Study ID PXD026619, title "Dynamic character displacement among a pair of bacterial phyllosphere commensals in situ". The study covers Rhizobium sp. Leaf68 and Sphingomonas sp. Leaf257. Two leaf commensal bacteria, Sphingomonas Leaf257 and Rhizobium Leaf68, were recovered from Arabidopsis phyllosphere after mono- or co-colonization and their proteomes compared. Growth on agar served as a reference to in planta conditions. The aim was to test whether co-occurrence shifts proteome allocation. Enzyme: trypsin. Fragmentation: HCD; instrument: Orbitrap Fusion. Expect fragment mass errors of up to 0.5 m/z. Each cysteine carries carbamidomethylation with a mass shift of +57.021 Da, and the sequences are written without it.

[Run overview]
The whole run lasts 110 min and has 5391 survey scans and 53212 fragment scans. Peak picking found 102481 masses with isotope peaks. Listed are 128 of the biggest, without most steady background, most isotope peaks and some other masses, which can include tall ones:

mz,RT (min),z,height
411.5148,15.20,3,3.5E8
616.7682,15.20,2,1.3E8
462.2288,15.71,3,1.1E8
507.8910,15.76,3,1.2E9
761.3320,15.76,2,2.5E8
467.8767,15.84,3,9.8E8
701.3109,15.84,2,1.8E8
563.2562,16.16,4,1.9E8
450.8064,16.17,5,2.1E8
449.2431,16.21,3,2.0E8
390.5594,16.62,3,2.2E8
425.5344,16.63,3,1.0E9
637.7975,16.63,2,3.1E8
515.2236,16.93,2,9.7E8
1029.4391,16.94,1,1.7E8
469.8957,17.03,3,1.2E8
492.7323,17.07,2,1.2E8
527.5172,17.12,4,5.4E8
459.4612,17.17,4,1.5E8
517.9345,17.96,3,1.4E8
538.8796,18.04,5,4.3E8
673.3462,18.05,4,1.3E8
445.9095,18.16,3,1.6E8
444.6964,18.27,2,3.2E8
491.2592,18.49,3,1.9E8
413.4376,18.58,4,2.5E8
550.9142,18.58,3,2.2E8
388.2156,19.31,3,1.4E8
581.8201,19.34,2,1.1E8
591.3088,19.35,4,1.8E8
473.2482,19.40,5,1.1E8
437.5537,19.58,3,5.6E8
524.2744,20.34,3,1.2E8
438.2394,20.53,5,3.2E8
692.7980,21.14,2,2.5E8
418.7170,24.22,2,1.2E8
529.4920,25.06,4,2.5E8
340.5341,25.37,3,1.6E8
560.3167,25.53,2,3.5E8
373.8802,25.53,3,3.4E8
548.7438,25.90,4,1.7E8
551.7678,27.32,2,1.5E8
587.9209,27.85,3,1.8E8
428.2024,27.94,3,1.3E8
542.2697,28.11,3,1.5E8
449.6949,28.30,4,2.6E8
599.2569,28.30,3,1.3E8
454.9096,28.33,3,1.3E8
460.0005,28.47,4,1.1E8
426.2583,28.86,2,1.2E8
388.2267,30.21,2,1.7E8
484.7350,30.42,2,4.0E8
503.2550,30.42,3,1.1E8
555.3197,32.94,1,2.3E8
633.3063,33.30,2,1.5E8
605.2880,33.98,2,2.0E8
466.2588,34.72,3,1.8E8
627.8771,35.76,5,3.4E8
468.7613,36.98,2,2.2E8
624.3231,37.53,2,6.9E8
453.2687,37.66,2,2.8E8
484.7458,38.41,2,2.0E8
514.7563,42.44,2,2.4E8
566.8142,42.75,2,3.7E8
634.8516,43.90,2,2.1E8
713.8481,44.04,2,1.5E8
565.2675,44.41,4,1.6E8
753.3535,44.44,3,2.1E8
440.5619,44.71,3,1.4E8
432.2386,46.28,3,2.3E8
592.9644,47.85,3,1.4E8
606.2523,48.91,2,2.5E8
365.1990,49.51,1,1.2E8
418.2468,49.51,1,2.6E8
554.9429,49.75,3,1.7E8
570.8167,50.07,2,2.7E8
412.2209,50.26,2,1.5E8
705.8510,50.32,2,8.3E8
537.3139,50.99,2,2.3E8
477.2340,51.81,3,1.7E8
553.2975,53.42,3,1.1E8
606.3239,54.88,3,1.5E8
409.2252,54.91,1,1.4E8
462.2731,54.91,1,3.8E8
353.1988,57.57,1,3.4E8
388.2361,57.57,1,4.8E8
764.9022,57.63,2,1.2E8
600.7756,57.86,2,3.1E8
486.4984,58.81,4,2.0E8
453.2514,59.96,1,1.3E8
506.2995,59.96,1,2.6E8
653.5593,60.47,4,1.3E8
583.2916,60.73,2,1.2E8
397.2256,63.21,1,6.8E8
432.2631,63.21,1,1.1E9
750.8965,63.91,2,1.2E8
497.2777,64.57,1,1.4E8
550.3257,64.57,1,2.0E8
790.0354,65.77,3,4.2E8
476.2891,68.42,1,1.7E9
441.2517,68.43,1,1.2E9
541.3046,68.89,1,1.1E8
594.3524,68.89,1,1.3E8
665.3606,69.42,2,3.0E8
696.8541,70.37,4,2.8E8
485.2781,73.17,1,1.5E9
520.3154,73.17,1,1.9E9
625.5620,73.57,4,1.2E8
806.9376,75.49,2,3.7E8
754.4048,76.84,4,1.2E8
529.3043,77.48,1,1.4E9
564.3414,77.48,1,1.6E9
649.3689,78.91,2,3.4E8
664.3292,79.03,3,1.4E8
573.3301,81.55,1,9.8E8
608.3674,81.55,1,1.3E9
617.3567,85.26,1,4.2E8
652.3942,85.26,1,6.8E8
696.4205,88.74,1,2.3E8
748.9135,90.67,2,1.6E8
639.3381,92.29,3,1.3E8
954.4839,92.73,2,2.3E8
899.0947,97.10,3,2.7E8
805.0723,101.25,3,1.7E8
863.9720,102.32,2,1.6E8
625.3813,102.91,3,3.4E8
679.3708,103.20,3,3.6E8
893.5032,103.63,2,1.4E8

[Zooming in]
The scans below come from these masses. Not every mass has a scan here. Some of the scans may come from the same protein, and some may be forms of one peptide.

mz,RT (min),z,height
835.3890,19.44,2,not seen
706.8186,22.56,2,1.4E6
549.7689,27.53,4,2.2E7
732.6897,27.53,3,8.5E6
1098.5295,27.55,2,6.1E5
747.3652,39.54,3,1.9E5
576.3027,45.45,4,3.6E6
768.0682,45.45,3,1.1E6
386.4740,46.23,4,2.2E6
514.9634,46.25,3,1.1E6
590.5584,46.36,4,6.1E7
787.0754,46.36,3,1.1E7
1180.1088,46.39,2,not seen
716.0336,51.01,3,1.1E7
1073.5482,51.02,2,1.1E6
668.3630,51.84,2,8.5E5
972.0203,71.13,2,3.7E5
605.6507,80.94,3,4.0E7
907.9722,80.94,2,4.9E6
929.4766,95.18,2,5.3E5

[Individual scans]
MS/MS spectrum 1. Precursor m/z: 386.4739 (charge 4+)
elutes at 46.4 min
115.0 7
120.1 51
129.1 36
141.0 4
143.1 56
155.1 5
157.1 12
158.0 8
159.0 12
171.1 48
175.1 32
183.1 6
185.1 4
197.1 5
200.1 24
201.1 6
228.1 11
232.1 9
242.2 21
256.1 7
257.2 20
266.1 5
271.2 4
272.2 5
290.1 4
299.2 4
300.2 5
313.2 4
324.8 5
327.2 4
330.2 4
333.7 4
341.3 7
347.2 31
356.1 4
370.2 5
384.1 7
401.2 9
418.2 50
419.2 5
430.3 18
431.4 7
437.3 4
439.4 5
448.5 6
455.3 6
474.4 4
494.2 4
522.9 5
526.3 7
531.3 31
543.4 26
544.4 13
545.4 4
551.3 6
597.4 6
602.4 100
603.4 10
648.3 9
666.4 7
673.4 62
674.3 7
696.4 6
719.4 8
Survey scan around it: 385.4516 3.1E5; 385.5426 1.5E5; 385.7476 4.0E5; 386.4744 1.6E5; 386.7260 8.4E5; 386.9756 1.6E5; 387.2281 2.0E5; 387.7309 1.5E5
Interpreted peaks: 175.1 (y1 +R); 290.1 (y2 +D); 347.2 (y3 +G); 494.2 (y4 +F); 551.3 (y5 +G); 648.3 (y6 +P); 719.4 (y7 +A); 115.0 (b2 +GG); 228.1 (b3 +L); 356.1 (b4 +K); 455.3 (b5 +V); 526.3 (b6 +A); 597.4 (b7 +A); 696.4 (b8 +V); 157.1 (y1-H2O); 272.2 (y2-H2O); 330.2 (y3-NH3); 437.3 (b5-H2O); 200.1 (a3); 120.1 (F immonium)
Peptide call: GGLKVAAVKAPGFGDR
Probability: 99%
Alternative assignments: none
Protein: Chaperonin GroEL (groL, A0ABU5LUD5, Sphingomonas sanguinis)

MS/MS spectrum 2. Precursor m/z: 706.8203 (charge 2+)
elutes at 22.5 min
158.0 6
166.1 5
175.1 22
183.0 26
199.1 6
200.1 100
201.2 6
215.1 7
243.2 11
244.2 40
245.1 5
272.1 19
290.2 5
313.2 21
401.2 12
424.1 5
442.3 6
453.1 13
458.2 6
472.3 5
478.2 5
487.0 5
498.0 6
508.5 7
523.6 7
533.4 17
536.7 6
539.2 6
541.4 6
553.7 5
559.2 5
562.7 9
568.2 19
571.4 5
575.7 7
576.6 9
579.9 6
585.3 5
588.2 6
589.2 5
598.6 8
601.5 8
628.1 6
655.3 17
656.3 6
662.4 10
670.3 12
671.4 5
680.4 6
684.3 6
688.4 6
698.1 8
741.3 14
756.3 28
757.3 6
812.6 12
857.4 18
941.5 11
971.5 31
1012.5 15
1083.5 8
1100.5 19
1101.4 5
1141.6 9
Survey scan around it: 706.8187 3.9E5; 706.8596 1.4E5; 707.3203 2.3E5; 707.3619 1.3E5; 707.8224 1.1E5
Interpreted peaks: 175.1 (y1 +R); 290.2 (y2 +D); 453.1 (y3 +Y); 568.2 (y4 +D); 655.3 (y5 +S); 756.3 (y6 +T); 857.4 (y7 +T); 971.5 (y8 +N); 1100.5 (y9 +E); 200.1 (b2 +AQ); 313.2 (b3 +I); 442.3 (b4 +E); 158.0 (y1-NH3); 272.1 (y2-H2O); 1083.5 (y9-NH3); 662.4 (y11-H2O++); 183.0 (b2-NH3); 424.1 (b4-H2O); 539.2 (b5-NH3); 741.3 (b7-NH3); 698.1 (prec-H2O++); 656.3 (y5 13C); 757.3 (y6 13C); 1101.4 (y9 13C)
Peptide call: AQIENTTSDYDR
Probability: 99%
Alternative assignments: none
Protein: Chaperonin GroEL (groL, A0ABU5LUD5, Sphingomonas sanguinis)

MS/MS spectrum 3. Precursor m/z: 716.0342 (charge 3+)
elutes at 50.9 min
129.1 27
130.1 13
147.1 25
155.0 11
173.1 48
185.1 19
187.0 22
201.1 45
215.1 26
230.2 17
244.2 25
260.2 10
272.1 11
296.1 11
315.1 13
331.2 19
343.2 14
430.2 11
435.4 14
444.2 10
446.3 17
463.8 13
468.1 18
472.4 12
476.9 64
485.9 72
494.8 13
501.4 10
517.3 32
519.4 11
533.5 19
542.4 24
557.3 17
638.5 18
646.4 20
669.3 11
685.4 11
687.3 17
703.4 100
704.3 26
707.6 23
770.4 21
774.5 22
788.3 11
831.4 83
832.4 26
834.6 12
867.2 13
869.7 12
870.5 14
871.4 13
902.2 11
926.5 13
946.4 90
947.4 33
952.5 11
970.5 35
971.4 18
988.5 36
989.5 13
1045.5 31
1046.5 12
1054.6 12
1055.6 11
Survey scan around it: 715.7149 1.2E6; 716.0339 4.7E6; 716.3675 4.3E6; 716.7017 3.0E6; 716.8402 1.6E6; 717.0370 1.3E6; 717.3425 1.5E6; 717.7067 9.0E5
Interpreted peaks: 147.1 (y1 +K); 260.2 (y2 +I); 331.2 (y3 +A); 446.3 (y4 +D); 517.3 (y5 +A); 646.4 (y6 +E); 703.4 (y7 +G); 774.5 (y8 +A); 831.4 (y9 +G); 946.4 (y10 +D); 1045.5 (y11 +V); 201.1 (b2 +VT); 557.3 (b5 +IDK); 444.2 (b8++ +DNT); 988.5 (b9 +T); 494.8 (b9++); 687.3 (b13++); 129.1 (y1-H2O); 970.5 (b9-H2O); 542.4 (b10-H2O++); 173.1 (a2); 704.3 (y7 13C); 832.4 (y9 13C); 947.4 (y10 13C); 989.5 (b9 13C); 1046.5 (y11 13C)
Peptide call: VTIDKDNTTIVDGAGEADAIK
Probability: 99%
Alternative assignments: none
Protein: Chaperonin GroEL (groL, A0ABU5LUD5, Sphingomonas sanguinis)

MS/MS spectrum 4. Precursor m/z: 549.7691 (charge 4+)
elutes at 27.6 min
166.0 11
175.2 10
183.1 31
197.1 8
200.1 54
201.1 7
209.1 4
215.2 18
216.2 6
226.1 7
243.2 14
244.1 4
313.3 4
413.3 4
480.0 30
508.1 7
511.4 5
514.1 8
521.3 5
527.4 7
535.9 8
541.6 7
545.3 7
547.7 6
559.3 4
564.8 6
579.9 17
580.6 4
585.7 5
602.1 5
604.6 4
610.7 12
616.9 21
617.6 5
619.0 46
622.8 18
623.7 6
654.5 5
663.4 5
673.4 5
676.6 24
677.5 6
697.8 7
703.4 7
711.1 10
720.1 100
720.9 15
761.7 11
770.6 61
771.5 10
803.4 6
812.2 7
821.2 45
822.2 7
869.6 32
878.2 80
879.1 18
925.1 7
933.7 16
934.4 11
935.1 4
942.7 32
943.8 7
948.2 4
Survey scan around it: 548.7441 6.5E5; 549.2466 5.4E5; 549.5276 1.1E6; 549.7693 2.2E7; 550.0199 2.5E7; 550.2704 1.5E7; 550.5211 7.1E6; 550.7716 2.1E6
Compared with scan 2, the neutral mass is about 783.42 Da heavier. Shared peaks include that scan's b2, b3 and y1.
Interpreted peaks: 175.2 (y1 +R); 545.3 (y4 +LQE); 673.4 (y5 +K); 480.0 (y7++ +RE); 619.0 (y9++ +YD); 676.6 (y10++ +D); 720.1 (y11++ +S); 770.6 (y12++ +T); 821.2 (y13++ +T); 878.2 (y14++ +N); 942.7 (y15++ +E); 200.1 (b2 +AQ); 313.3 (b3 +I); 697.8 (b12++); 527.4 (y4-H2O); 711.1 (y11-H2O++); 933.7 (y15-H2O++); 183.1 (b2-NH3)
Peptide call: AQIENTTSDYDREKLQER
Probability: 99%
Alternative assignments: none
Protein: Chaperonin GroEL (groL, A0ABU5LUD5, Sphingomonas sanguinis)

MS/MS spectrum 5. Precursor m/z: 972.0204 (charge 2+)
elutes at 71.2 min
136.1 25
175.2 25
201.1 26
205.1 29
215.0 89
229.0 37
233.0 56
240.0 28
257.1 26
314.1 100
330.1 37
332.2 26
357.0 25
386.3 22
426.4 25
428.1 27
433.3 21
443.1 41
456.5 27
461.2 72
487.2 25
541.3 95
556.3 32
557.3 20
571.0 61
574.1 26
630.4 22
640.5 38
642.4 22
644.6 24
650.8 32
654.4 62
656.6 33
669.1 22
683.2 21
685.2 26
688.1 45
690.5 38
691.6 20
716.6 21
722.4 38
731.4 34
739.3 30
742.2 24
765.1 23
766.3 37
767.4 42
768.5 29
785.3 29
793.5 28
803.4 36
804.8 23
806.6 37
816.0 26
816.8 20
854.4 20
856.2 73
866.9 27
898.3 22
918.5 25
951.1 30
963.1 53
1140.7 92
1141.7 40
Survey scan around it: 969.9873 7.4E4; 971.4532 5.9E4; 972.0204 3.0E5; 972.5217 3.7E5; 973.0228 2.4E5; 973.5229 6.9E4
Interpreted peaks: 541.3 (y4); 654.4 (y5 +I); 767.4 (y6 +L); 1140.7 (y9 +PYI); 571.0 (y9++); 742.2 (y12++ +LND); 806.6 (y13++ +E); 856.2 (y14++ +V); 233.0 (b2 +MT); 332.2 (b3 +V); 461.2 (b4 +E); 803.4 (b7 +LND); 257.1 (y2-H2O); 386.3 (y3-H2O); 215.0 (b2-H2O); 314.1 (b3-H2O); 443.1 (b4-H2O); 556.3 (b5-H2O); 205.1 (a2); 433.3 (a4); 963.1 (prec-H2O++); 136.1 (Y immonium); 1141.7 (y9 13C)
Peptide call: MTVELNDPYILIHEKK
Probability: 99%
Alternative assignments: none
Protein: Chaperonin GroEL (groL, A0ABU5LUD5, Sphingomonas sanguinis)

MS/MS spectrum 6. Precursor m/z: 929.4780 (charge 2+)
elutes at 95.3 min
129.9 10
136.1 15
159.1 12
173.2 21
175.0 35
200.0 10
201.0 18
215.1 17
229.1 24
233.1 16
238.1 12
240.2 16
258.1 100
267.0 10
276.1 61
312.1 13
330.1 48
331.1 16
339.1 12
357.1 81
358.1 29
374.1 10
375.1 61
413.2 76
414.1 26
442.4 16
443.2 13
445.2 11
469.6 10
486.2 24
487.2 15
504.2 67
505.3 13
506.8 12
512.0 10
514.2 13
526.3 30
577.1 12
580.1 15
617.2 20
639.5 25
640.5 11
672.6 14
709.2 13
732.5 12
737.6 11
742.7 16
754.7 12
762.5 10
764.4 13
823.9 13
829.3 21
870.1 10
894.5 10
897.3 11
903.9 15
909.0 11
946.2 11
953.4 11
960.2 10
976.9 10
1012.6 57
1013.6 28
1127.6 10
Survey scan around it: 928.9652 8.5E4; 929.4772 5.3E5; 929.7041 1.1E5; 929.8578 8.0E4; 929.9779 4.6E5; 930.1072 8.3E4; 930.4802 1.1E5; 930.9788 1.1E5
Interpreted peaks: 413.2 (y3 +HEK); 526.3 (y4 +I); 1012.6 (y8); 506.8 (y8++); 1127.6 (y9 +D); 175.0 (b1 +[Carbamyl]-M); 375.1 (b3 +TV); 504.2 (b4 +E); 617.2 (b5 +L); 258.1 (b2-H2O); 357.1 (b3-H2O); 486.2 (b4-H2O); 829.3 (b7-NH3); 276.1 (y2 or b2); 136.1 (Y immonium); 358.1 (b3-H2O 13C); 414.1 (y3 13C); 505.3 (b4 13C); 1013.6 (y8 13C)
Peptide call: [Carbamyl]-MTVELNDPYILIHEK
Probability: 50%
Alternative assignments: none
Protein: Chaperonin GroEL (groL, A0ABU5LUD5, Sphingomonas sanguinis), if the peptide is right

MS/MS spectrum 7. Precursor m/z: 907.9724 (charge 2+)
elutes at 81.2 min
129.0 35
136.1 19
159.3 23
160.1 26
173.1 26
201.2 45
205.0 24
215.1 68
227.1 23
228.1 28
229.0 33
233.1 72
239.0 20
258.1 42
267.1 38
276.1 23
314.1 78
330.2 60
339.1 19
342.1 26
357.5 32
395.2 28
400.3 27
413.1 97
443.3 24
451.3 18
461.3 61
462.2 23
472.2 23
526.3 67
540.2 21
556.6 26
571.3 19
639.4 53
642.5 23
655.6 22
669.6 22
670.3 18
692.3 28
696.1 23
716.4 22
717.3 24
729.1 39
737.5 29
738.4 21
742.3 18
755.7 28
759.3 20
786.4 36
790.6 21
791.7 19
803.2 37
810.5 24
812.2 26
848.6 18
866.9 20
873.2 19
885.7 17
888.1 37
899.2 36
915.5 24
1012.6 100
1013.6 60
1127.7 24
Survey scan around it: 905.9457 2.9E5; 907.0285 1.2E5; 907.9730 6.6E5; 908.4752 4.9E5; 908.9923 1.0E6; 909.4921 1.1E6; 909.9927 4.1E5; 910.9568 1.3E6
Against scan 5, the neutral mass is about 128.10 Da lighter. Recurring here: that scan's b2 and b4. Shifted by that mass: that scan's y4 to 413.1 (y3 here), y5 to 526.3 (y4 here), y6 to 639.4 (y5 here), y9 to 1012.6 (y8 here).
Interpreted peaks: 276.1 (y2 +EK); 413.1 (y3 +H); 526.3 (y4 +I); 639.4 (y5 +L); 915.5 (y7 +YI); 1012.6 (y8 +P); 1127.7 (y9 +D); 233.1 (b2 +MT); 461.3 (b4 +VE); 395.2 (y3-H2O); 215.1 (b2-H2O); 314.1 (b3-H2O); 443.3 (b4-H2O); 670.3 (b6-H2O); 786.4 (b7-NH3); 899.2 (prec-H2O++); 136.1 (Y immonium); 462.2 (b4 13C); 1013.6 (y8 13C)
Peptide call: MTVELNDPYILIHEK
Probability: 99%
Alternative assignments: none
Protein: Chaperonin GroEL (groL, A0ABU5LUD5, Sphingomonas sanguinis)

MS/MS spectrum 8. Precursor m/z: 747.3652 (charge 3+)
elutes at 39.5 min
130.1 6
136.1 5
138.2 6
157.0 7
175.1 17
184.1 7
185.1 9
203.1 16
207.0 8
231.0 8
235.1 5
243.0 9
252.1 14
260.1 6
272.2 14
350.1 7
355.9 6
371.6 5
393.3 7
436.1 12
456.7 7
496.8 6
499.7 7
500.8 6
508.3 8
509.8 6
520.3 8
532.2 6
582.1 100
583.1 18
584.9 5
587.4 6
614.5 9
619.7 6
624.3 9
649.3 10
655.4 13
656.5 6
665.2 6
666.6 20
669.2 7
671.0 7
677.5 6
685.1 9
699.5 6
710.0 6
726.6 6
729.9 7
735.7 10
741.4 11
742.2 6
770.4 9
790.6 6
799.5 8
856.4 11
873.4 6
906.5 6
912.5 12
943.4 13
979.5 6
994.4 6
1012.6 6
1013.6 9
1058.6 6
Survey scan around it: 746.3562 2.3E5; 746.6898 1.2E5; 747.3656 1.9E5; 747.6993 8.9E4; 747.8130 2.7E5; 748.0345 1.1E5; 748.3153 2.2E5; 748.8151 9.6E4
Interpreted peaks: 912.5 (y7); 1013.6 (y8 +T); 735.7 (y12++); 770.4 (b7); 1012.6 (b9 +IE); 624.3 (b6-H2O); 203.1 (a2); 614.5 (b11++ or a6); 136.1 (Y immonium)
Peptide call: TEAIRAQIENTTSDYDREK
Probability: 90%
Alternative assignments: none
Protein: Chaperonin GroEL (groL, A0ABU5LUD5, Sphingomonas sanguinis)

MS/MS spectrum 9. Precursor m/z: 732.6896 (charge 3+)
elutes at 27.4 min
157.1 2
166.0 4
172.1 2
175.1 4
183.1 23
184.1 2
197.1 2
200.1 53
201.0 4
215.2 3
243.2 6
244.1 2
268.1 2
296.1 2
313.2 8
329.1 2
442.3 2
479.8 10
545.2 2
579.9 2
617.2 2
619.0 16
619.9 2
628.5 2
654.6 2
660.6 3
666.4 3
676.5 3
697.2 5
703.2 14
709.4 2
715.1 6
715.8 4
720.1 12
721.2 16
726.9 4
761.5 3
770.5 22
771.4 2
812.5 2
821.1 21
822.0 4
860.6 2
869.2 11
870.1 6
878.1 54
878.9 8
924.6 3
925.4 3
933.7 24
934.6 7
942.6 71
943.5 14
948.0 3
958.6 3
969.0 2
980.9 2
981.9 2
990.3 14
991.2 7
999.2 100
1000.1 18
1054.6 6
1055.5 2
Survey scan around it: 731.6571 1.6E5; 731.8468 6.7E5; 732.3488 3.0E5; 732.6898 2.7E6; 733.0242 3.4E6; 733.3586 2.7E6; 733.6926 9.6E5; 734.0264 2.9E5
The same neutral mass as scan 4, in a different charge state and at about the same time. The peaks in common include that scan's y7++, y9++, y10++, y11++, y12++, y13++, y14++ and y15++.
Interpreted peaks: 175.1 (y1 +R); 958.6 (y7); 479.8 (y7++); 619.0 (y9++ +YD); 676.5 (y10++ +D); 720.1 (y11++ +S); 770.5 (y12++ +T); 821.1 (y13++ +T); 878.1 (y14++ +N); 942.6 (y15++ +E); 999.2 (y16++ +I); 200.1 (b2 +AQ); 313.2 (b3 +I); 442.3 (b4 +E); 933.7 (y15-H2O++); 703.2 (y17-H2O+++); 183.1 (b2-NH3); 869.2 (y14-H2O++ or y14-NH3++); 990.3 (y16-H2O++ or y16-NH3++); 726.9 (prec-H2O+++)
Peptide call: AQIENTTSDYDREKLQER
Probability: 99%
Alternative assignments: none
Protein: Chaperonin GroEL (groL, A0ABU5LUD5, Sphingomonas sanguinis)

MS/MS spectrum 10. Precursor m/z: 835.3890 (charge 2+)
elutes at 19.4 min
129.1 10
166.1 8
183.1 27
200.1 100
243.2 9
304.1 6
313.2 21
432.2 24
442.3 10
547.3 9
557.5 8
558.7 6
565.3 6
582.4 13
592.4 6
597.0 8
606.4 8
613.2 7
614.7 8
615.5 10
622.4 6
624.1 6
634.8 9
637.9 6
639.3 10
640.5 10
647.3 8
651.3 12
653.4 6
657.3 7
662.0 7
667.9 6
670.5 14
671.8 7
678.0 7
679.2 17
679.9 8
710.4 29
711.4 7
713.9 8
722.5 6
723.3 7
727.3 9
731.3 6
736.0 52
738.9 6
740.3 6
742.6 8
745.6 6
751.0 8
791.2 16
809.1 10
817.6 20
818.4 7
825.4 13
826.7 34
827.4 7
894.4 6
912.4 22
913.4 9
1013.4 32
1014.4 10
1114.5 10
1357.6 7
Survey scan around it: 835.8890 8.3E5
Against scan 2, this peptide measures about 257.14 Da heavier. The peaks in common include that scan's b2, b3 and b4. Moved by the same mass: scan 2's y1 to 432.2 (y3 here), y2 to 547.3 (y4 here), y3 to 710.4 (y5 here), y4 to 825.4 (y6 here), y5 to 912.4 (y7 here).
Interpreted peaks: 432.2 (y3 +REK); 547.3 (y4 +D); 710.4 (y5 +Y); 825.4 (y6 +D); 912.4 (y7 +S); 1013.4 (y8 +T); 1114.5 (y9 +T); 614.7 (y10++ +N); 1357.6 (y11 +E); 679.2 (y11++); 736.0 (y12++ +I); 200.1 (b2 +AQ); 313.2 (b3 +I); 442.3 (b4 +E); 657.3 (b6 +NT); 129.1 (y1-H2O); 894.4 (y7-H2O); 670.5 (y11-H2O++); 183.1 (b2-NH3); 639.3 (b6-H2O); 740.3 (b7-H2O); 827.4 (b8-H2O); 826.7 (prec-H2O++); 711.4 (y5 13C); 913.4 (y7 13C); 1014.4 (y8 13C)
Peptide call: AQIENTTSDYDREK
Probability: 99%
Alternative assignments: none
Protein: Chaperonin GroEL (groL, A0ABU5LUD5, Sphingomonas sanguinis)

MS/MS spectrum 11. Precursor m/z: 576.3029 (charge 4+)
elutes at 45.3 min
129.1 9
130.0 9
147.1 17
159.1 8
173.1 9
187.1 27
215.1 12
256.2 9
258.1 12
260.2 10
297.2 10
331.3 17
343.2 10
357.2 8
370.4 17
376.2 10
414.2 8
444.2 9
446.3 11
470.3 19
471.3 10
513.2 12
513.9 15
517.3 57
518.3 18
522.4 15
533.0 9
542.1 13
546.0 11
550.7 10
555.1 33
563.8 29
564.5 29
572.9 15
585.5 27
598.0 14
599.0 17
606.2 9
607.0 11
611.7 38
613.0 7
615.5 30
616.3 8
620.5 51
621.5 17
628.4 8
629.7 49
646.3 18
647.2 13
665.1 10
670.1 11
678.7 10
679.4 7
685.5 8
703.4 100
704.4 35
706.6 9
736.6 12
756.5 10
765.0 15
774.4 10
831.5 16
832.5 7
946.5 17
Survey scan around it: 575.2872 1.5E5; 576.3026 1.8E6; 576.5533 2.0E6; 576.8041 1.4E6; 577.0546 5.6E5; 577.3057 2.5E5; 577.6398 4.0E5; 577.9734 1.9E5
Relative to scan 3, the neutral mass is about 156.10 Da heavier. The peaks in common include that scan's y3, y4, y5, y6, y7, y8, y9 and y10. Moved by the same mass, divided by the ion's charge: scan 3's b2 to 357.2 (b3 here), b8++ to 522.4 (b9++ here), b9++ to 572.9 (b10++ here), b13++ to 765.0 (b14++ here).
Interpreted peaks: 147.1 (y1 +K); 260.2 (y2 +I); 331.3 (y3 +A); 446.3 (y4 +D); 517.3 (y5 +A); 646.3 (y6 +E); 703.4 (y7 +G); 774.4 (y8 +A); 831.5 (y9 +G); 946.5 (y10 +D); 611.7 (y18+++); 256.2 (b2 +RV); 357.2 (b3 +T); 470.3 (b4 +I); 585.5 (b5 +D); 522.4 (b9++); 572.9 (b10++ +T); 629.7 (b11++ +I); 679.4 (b12++ +V); 736.6 (b13++ +D); 765.0 (b14++ +G); 130.0 (y1-NH3); 628.4 (y6-H2O); 620.5 (b11-H2O++); 518.3 (y5 13C); 704.4 (y7 13C); 832.5 (y9 13C)
Peptide call: RVTIDKDNTTIVDGAGEADAIK
Probability: 99%
Alternative assignments: none
Protein: Chaperonin GroEL (groL, A0ABU5LUD5, Sphingomonas sanguinis)

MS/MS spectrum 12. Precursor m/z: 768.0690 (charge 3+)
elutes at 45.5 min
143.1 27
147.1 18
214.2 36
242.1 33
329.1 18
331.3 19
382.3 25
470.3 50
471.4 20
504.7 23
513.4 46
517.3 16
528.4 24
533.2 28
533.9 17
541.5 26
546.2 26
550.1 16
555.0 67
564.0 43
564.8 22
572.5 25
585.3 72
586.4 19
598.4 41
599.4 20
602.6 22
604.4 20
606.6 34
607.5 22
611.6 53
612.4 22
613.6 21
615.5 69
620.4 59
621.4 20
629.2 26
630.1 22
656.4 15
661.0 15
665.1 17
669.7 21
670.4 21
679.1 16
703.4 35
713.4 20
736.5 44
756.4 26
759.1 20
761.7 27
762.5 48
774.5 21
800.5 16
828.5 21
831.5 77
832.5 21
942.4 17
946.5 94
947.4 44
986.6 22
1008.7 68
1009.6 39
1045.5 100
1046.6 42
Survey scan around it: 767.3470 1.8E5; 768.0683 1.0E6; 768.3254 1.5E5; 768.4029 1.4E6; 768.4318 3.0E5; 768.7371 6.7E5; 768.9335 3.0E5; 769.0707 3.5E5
Same neutral mass as scan 11, in a different charge state and at about the same time. Shared peaks include that scan's b13++, y1, y3, y5, y7, y8, y9 and y10.
Interpreted peaks: 147.1 (y1 +K); 331.3 (y3 +AI); 517.3 (y5 +AD); 703.4 (y7 +GE); 774.5 (y8 +A); 831.5 (y9 +G); 946.5 (y10 +D); 1045.5 (y11 +V); 470.3 (b4); 585.3 (b5 +D); 713.4 (b6 +K); 828.5 (b7 +D); 942.4 (b8 +N); 679.1 (b12++); 736.5 (b13++ +D); 986.6 (b19++); 242.1 (y2-H2O); 800.5 (b15++ or a7); 471.4 (b4 13C); 586.4 (b5 13C); 832.5 (y9 13C); 947.4 (y10 13C); 1046.6 (y11 13C)
Peptide call: RVTIDKDNTTIVDGAGEADAIK
Probability: 99%
Alternative assignments: none
Protein: Chaperonin GroEL (groL, A0ABU5LUD5, Sphingomonas sanguinis)

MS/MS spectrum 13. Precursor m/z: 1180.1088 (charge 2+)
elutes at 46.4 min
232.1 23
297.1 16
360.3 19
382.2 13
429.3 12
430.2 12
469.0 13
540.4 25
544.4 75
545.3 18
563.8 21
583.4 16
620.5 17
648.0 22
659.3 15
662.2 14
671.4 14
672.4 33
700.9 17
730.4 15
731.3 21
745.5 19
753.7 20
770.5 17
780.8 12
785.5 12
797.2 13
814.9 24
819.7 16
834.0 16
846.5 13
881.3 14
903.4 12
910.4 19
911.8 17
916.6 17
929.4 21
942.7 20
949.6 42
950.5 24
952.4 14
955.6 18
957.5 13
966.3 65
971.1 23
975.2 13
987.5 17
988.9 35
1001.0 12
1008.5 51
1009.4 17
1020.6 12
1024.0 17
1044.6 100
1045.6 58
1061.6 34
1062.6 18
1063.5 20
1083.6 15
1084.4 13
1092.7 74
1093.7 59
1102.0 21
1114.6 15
Compared with scan 3, the neutral mass is about 213.12 Da heavier. Shifted by that mass: scan 3's y1 to 360.3 (y3 here), y3 to 544.4 (y5 here), y4 to 659.3 (y6 here), y5 to 730.4 (y7 here), y7 to 916.6 (y9 here).
Interpreted peaks: 232.1 (y2 +GR); 360.3 (y3 +K); 544.4 (y5 +AI); 659.3 (y6 +D); 730.4 (y7 +A); 916.6 (y9 +GE); 987.5 (y10 +A); 1044.6 (y11 +G); 966.3 (y19++); 429.3 (b4); 672.4 (b6 +KD); 540.4 (b5-NH3); 1083.6 (b10-H2O); 545.3 (y5 13C); 1045.6 (y11 13C)
Peptide call: VTIDKDNTTIVDGAGEADAIKGR
Probability: 99%
Alternative assignments: none
Protein: Chaperonin GroEL (groL, A0ABU5LUD5, Sphingomonas sanguinis)

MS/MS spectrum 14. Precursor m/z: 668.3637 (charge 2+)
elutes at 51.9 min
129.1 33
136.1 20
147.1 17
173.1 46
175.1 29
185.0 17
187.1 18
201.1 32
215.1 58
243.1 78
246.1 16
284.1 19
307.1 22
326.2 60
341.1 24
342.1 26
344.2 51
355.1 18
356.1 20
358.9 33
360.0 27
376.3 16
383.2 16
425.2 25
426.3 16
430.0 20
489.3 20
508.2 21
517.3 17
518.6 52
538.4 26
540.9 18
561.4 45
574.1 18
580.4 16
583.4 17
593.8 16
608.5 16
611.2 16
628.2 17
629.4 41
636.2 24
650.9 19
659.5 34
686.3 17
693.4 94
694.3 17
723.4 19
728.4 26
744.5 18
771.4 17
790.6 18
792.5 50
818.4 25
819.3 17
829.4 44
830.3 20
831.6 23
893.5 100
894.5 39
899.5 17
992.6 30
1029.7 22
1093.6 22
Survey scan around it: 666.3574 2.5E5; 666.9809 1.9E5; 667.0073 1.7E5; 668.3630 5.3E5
Interpreted peaks: 147.1 (y1 +K); 376.3 (y4 +GTA); 489.3 (y5 +L); 636.2 (y6 +M[Oxidation]); 693.4 (y7 +G); 792.5 (y8 +V); 893.5 (y9 +T); 992.6 (y10 +V); 1093.6 (y11 +T); 243.1 (b2 +LE); 344.2 (b3 +T); 129.1 (y1-H2O); 326.2 (b3-H2O); 425.2 (b4-H2O); 829.4 (b8-H2O); 215.1 (a2); 659.5 (prec-H2O++); 694.3 (y7 13C); 830.3 (b8-H2O 13C); 894.5 (y9 13C)
Peptide call: LETVTVGM[Oxidation]LGTAK
Probability: 99%
Alternative assignments: none
Protein: Chaperonin GroEL (groL, A0ABU5LUD5, Sphingomonas sanguinis)

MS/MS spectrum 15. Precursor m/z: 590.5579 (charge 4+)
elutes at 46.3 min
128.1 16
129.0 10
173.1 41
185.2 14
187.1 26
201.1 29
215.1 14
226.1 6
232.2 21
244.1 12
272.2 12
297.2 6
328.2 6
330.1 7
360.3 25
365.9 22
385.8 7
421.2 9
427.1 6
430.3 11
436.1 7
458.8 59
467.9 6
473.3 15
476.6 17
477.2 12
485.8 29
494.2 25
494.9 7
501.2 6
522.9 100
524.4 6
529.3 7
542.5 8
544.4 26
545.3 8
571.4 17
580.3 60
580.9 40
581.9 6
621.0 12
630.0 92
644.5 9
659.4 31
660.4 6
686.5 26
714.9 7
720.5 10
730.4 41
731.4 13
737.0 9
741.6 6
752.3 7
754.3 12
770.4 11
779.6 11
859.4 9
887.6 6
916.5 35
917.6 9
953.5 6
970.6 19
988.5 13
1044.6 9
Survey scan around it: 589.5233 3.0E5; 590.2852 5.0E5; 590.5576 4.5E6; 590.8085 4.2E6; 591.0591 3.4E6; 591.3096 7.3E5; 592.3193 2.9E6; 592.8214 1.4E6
The same neutral mass as scan 13, in a different charge state and at about the same time. Recurring here: that scan's y2, y3, y5, y6, y7, y9 and y11.
Interpreted peaks: 232.2 (y2 +GR); 360.3 (y3 +K); 473.3 (y4 +I); 544.4 (y5 +A); 659.4 (y6 +D); 330.1 (y6++); 730.4 (y7 +A); 365.9 (y7++); 859.4 (y8 +E); 430.3 (y8++); 916.5 (y9 +G); 458.8 (y9++); 494.2 (y10++ +A); 1044.6 (y11 +G); 522.9 (y11++); 580.3 (y12++ +D); 630.0 (y13++ +V); 686.5 (y14++ +I); 737.0 (y15++ +T); 720.5 (y21+++); 754.3 (y22+++ +T); 201.1 (b2 +VT); 887.6 (b8); 988.5 (b9 +T); 571.4 (y12-H2O++); 621.0 (y13-H2O++); 173.1 (a2); 529.3 (a5); 215.1 (y2-NH3 or b4++); 644.5 (y19+++ or a6); 970.6 (y10-NH3 or b9-H2O); 545.3 (y5 13C); 660.4 (y6 13C); 731.4 (y7 13C); 917.6 (y9 13C)
Peptide call: VTIDKDNTTIVDGAGEADAIKGR
Probability: 99%
Alternative assignments: none
Protein: Chaperonin GroEL (groL, A0ABU5LUD5, Sphingomonas sanguinis)

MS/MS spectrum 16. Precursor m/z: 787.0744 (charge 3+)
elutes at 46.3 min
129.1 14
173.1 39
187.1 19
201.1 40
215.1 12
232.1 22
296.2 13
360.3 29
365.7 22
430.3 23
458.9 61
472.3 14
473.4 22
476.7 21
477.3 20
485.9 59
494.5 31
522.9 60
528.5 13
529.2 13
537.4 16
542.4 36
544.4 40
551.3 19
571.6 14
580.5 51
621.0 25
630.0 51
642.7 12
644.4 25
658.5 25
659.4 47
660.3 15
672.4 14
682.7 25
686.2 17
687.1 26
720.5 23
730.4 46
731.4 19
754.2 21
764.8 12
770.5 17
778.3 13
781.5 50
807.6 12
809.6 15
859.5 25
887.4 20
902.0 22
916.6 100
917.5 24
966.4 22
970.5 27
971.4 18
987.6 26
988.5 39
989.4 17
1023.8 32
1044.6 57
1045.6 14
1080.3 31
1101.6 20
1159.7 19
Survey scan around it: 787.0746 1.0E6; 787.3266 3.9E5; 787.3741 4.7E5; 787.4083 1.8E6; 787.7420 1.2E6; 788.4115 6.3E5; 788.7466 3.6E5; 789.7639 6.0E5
The same neutral mass as scan 15, in a different charge state and at about the same time. Shared peaks include scan 15's y9++, y10++, y11, y11++, y12++, y13++, y21+++ and y22+++.
Interpreted peaks: 232.1 (y2 +GR); 360.3 (y3 +K); 473.4 (y4 +I); 544.4 (y5 +A); 659.4 (y6 +D); 730.4 (y7 +A); 365.7 (y7++); 859.5 (y8 +E); 430.3 (y8++); 916.6 (y9 +G); 458.9 (y9++); 987.6 (y10 +A); 494.5 (y10++); 1044.6 (y11 +G); 522.9 (y11++); 1159.7 (y12 +D); 580.5 (y12++); 630.0 (y13++ +V); 902.0 (y18++); 1023.8 (y20++ +DK); 682.7 (y20+++); 1080.3 (y21++ +I); 720.5 (y21+++); 754.2 (y22+++ +T); 201.1 (b2 +VT); 672.4 (b6); 887.4 (b8 +NT); 988.5 (b9 +T); 1101.6 (b10 +I); 551.3 (b10++); 658.5 (b12++ +VD); 687.1 (b13++ +G); 621.0 (y13-H2O++); 296.2 (b3-H2O); 173.1 (a2); 215.1 (y2-NH3 or b4++); 644.4 (a6 or y19+++); 970.5 (b9-H2O or y10-NH3); 781.5 (prec-H2O+++); 660.3 (y6 13C); 731.4 (y7 13C); 917.5 (y9 13C); 989.4 (b9 13C); 1045.6 (y11 13C)
Peptide call: VTIDKDNTTIVDGAGEADAIKGR
Probability: 99%
Alternative assignments: none
Protein: Chaperonin GroEL (groL, A0ABU5LUD5, Sphingomonas sanguinis)

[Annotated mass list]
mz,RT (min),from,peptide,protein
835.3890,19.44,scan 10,AQIENTTSDYDREK,groL
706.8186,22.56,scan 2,AQIENTTSDYDR,groL
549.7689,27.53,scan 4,AQIENTTSDYDREKLQER,groL
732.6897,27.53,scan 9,AQIENTTSDYDREKLQER,groL
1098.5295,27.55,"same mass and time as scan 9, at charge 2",AQIENTTSDYDREKLQER,groL
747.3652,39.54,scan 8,TEAIRAQIENTTSDYDREK,groL
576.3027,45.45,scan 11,RVTIDKDNTTIVDGAGEADAIK,groL
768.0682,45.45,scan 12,RVTIDKDNTTIVDGAGEADAIK,groL
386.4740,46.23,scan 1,GGLKVAAVKAPGFGDR,groL
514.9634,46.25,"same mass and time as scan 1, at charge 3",GGLKVAAVKAPGFGDR,groL
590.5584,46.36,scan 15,VTIDKDNTTIVDGAGEADAIKGR,groL
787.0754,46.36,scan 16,VTIDKDNTTIVDGAGEADAIKGR,groL
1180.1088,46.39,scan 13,VTIDKDNTTIVDGAGEADAIKGR,groL
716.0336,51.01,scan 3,VTIDKDNTTIVDGAGEADAIK,groL
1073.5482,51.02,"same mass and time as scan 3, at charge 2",VTIDKDNTTIVDGAGEADAIK,groL
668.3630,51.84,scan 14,LETVTVGM[Oxidation]LGTAK,groL
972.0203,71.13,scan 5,MTVELNDPYILIHEKK,groL
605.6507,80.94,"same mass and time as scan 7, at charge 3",MTVELNDPYILIHEK,groL
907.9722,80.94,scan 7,MTVELNDPYILIHEK,groL
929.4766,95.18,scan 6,[Carbamyl]-MTVELNDPYILIHEK (only a guess),"groL, if the peptide is right"

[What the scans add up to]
- Scans 1, 2, 3, 4, 5, 7, 8, 9, 10, 11, 12, 13, 14, 15 and 16: 11 peptides of Chaperonin GroEL (groL, A0ABU5LUD5, Sphingomonas sanguinis). These scans cover residues 211-226, 269-284 and 309-368 of its 546 residues. Scan 6 may belong here too.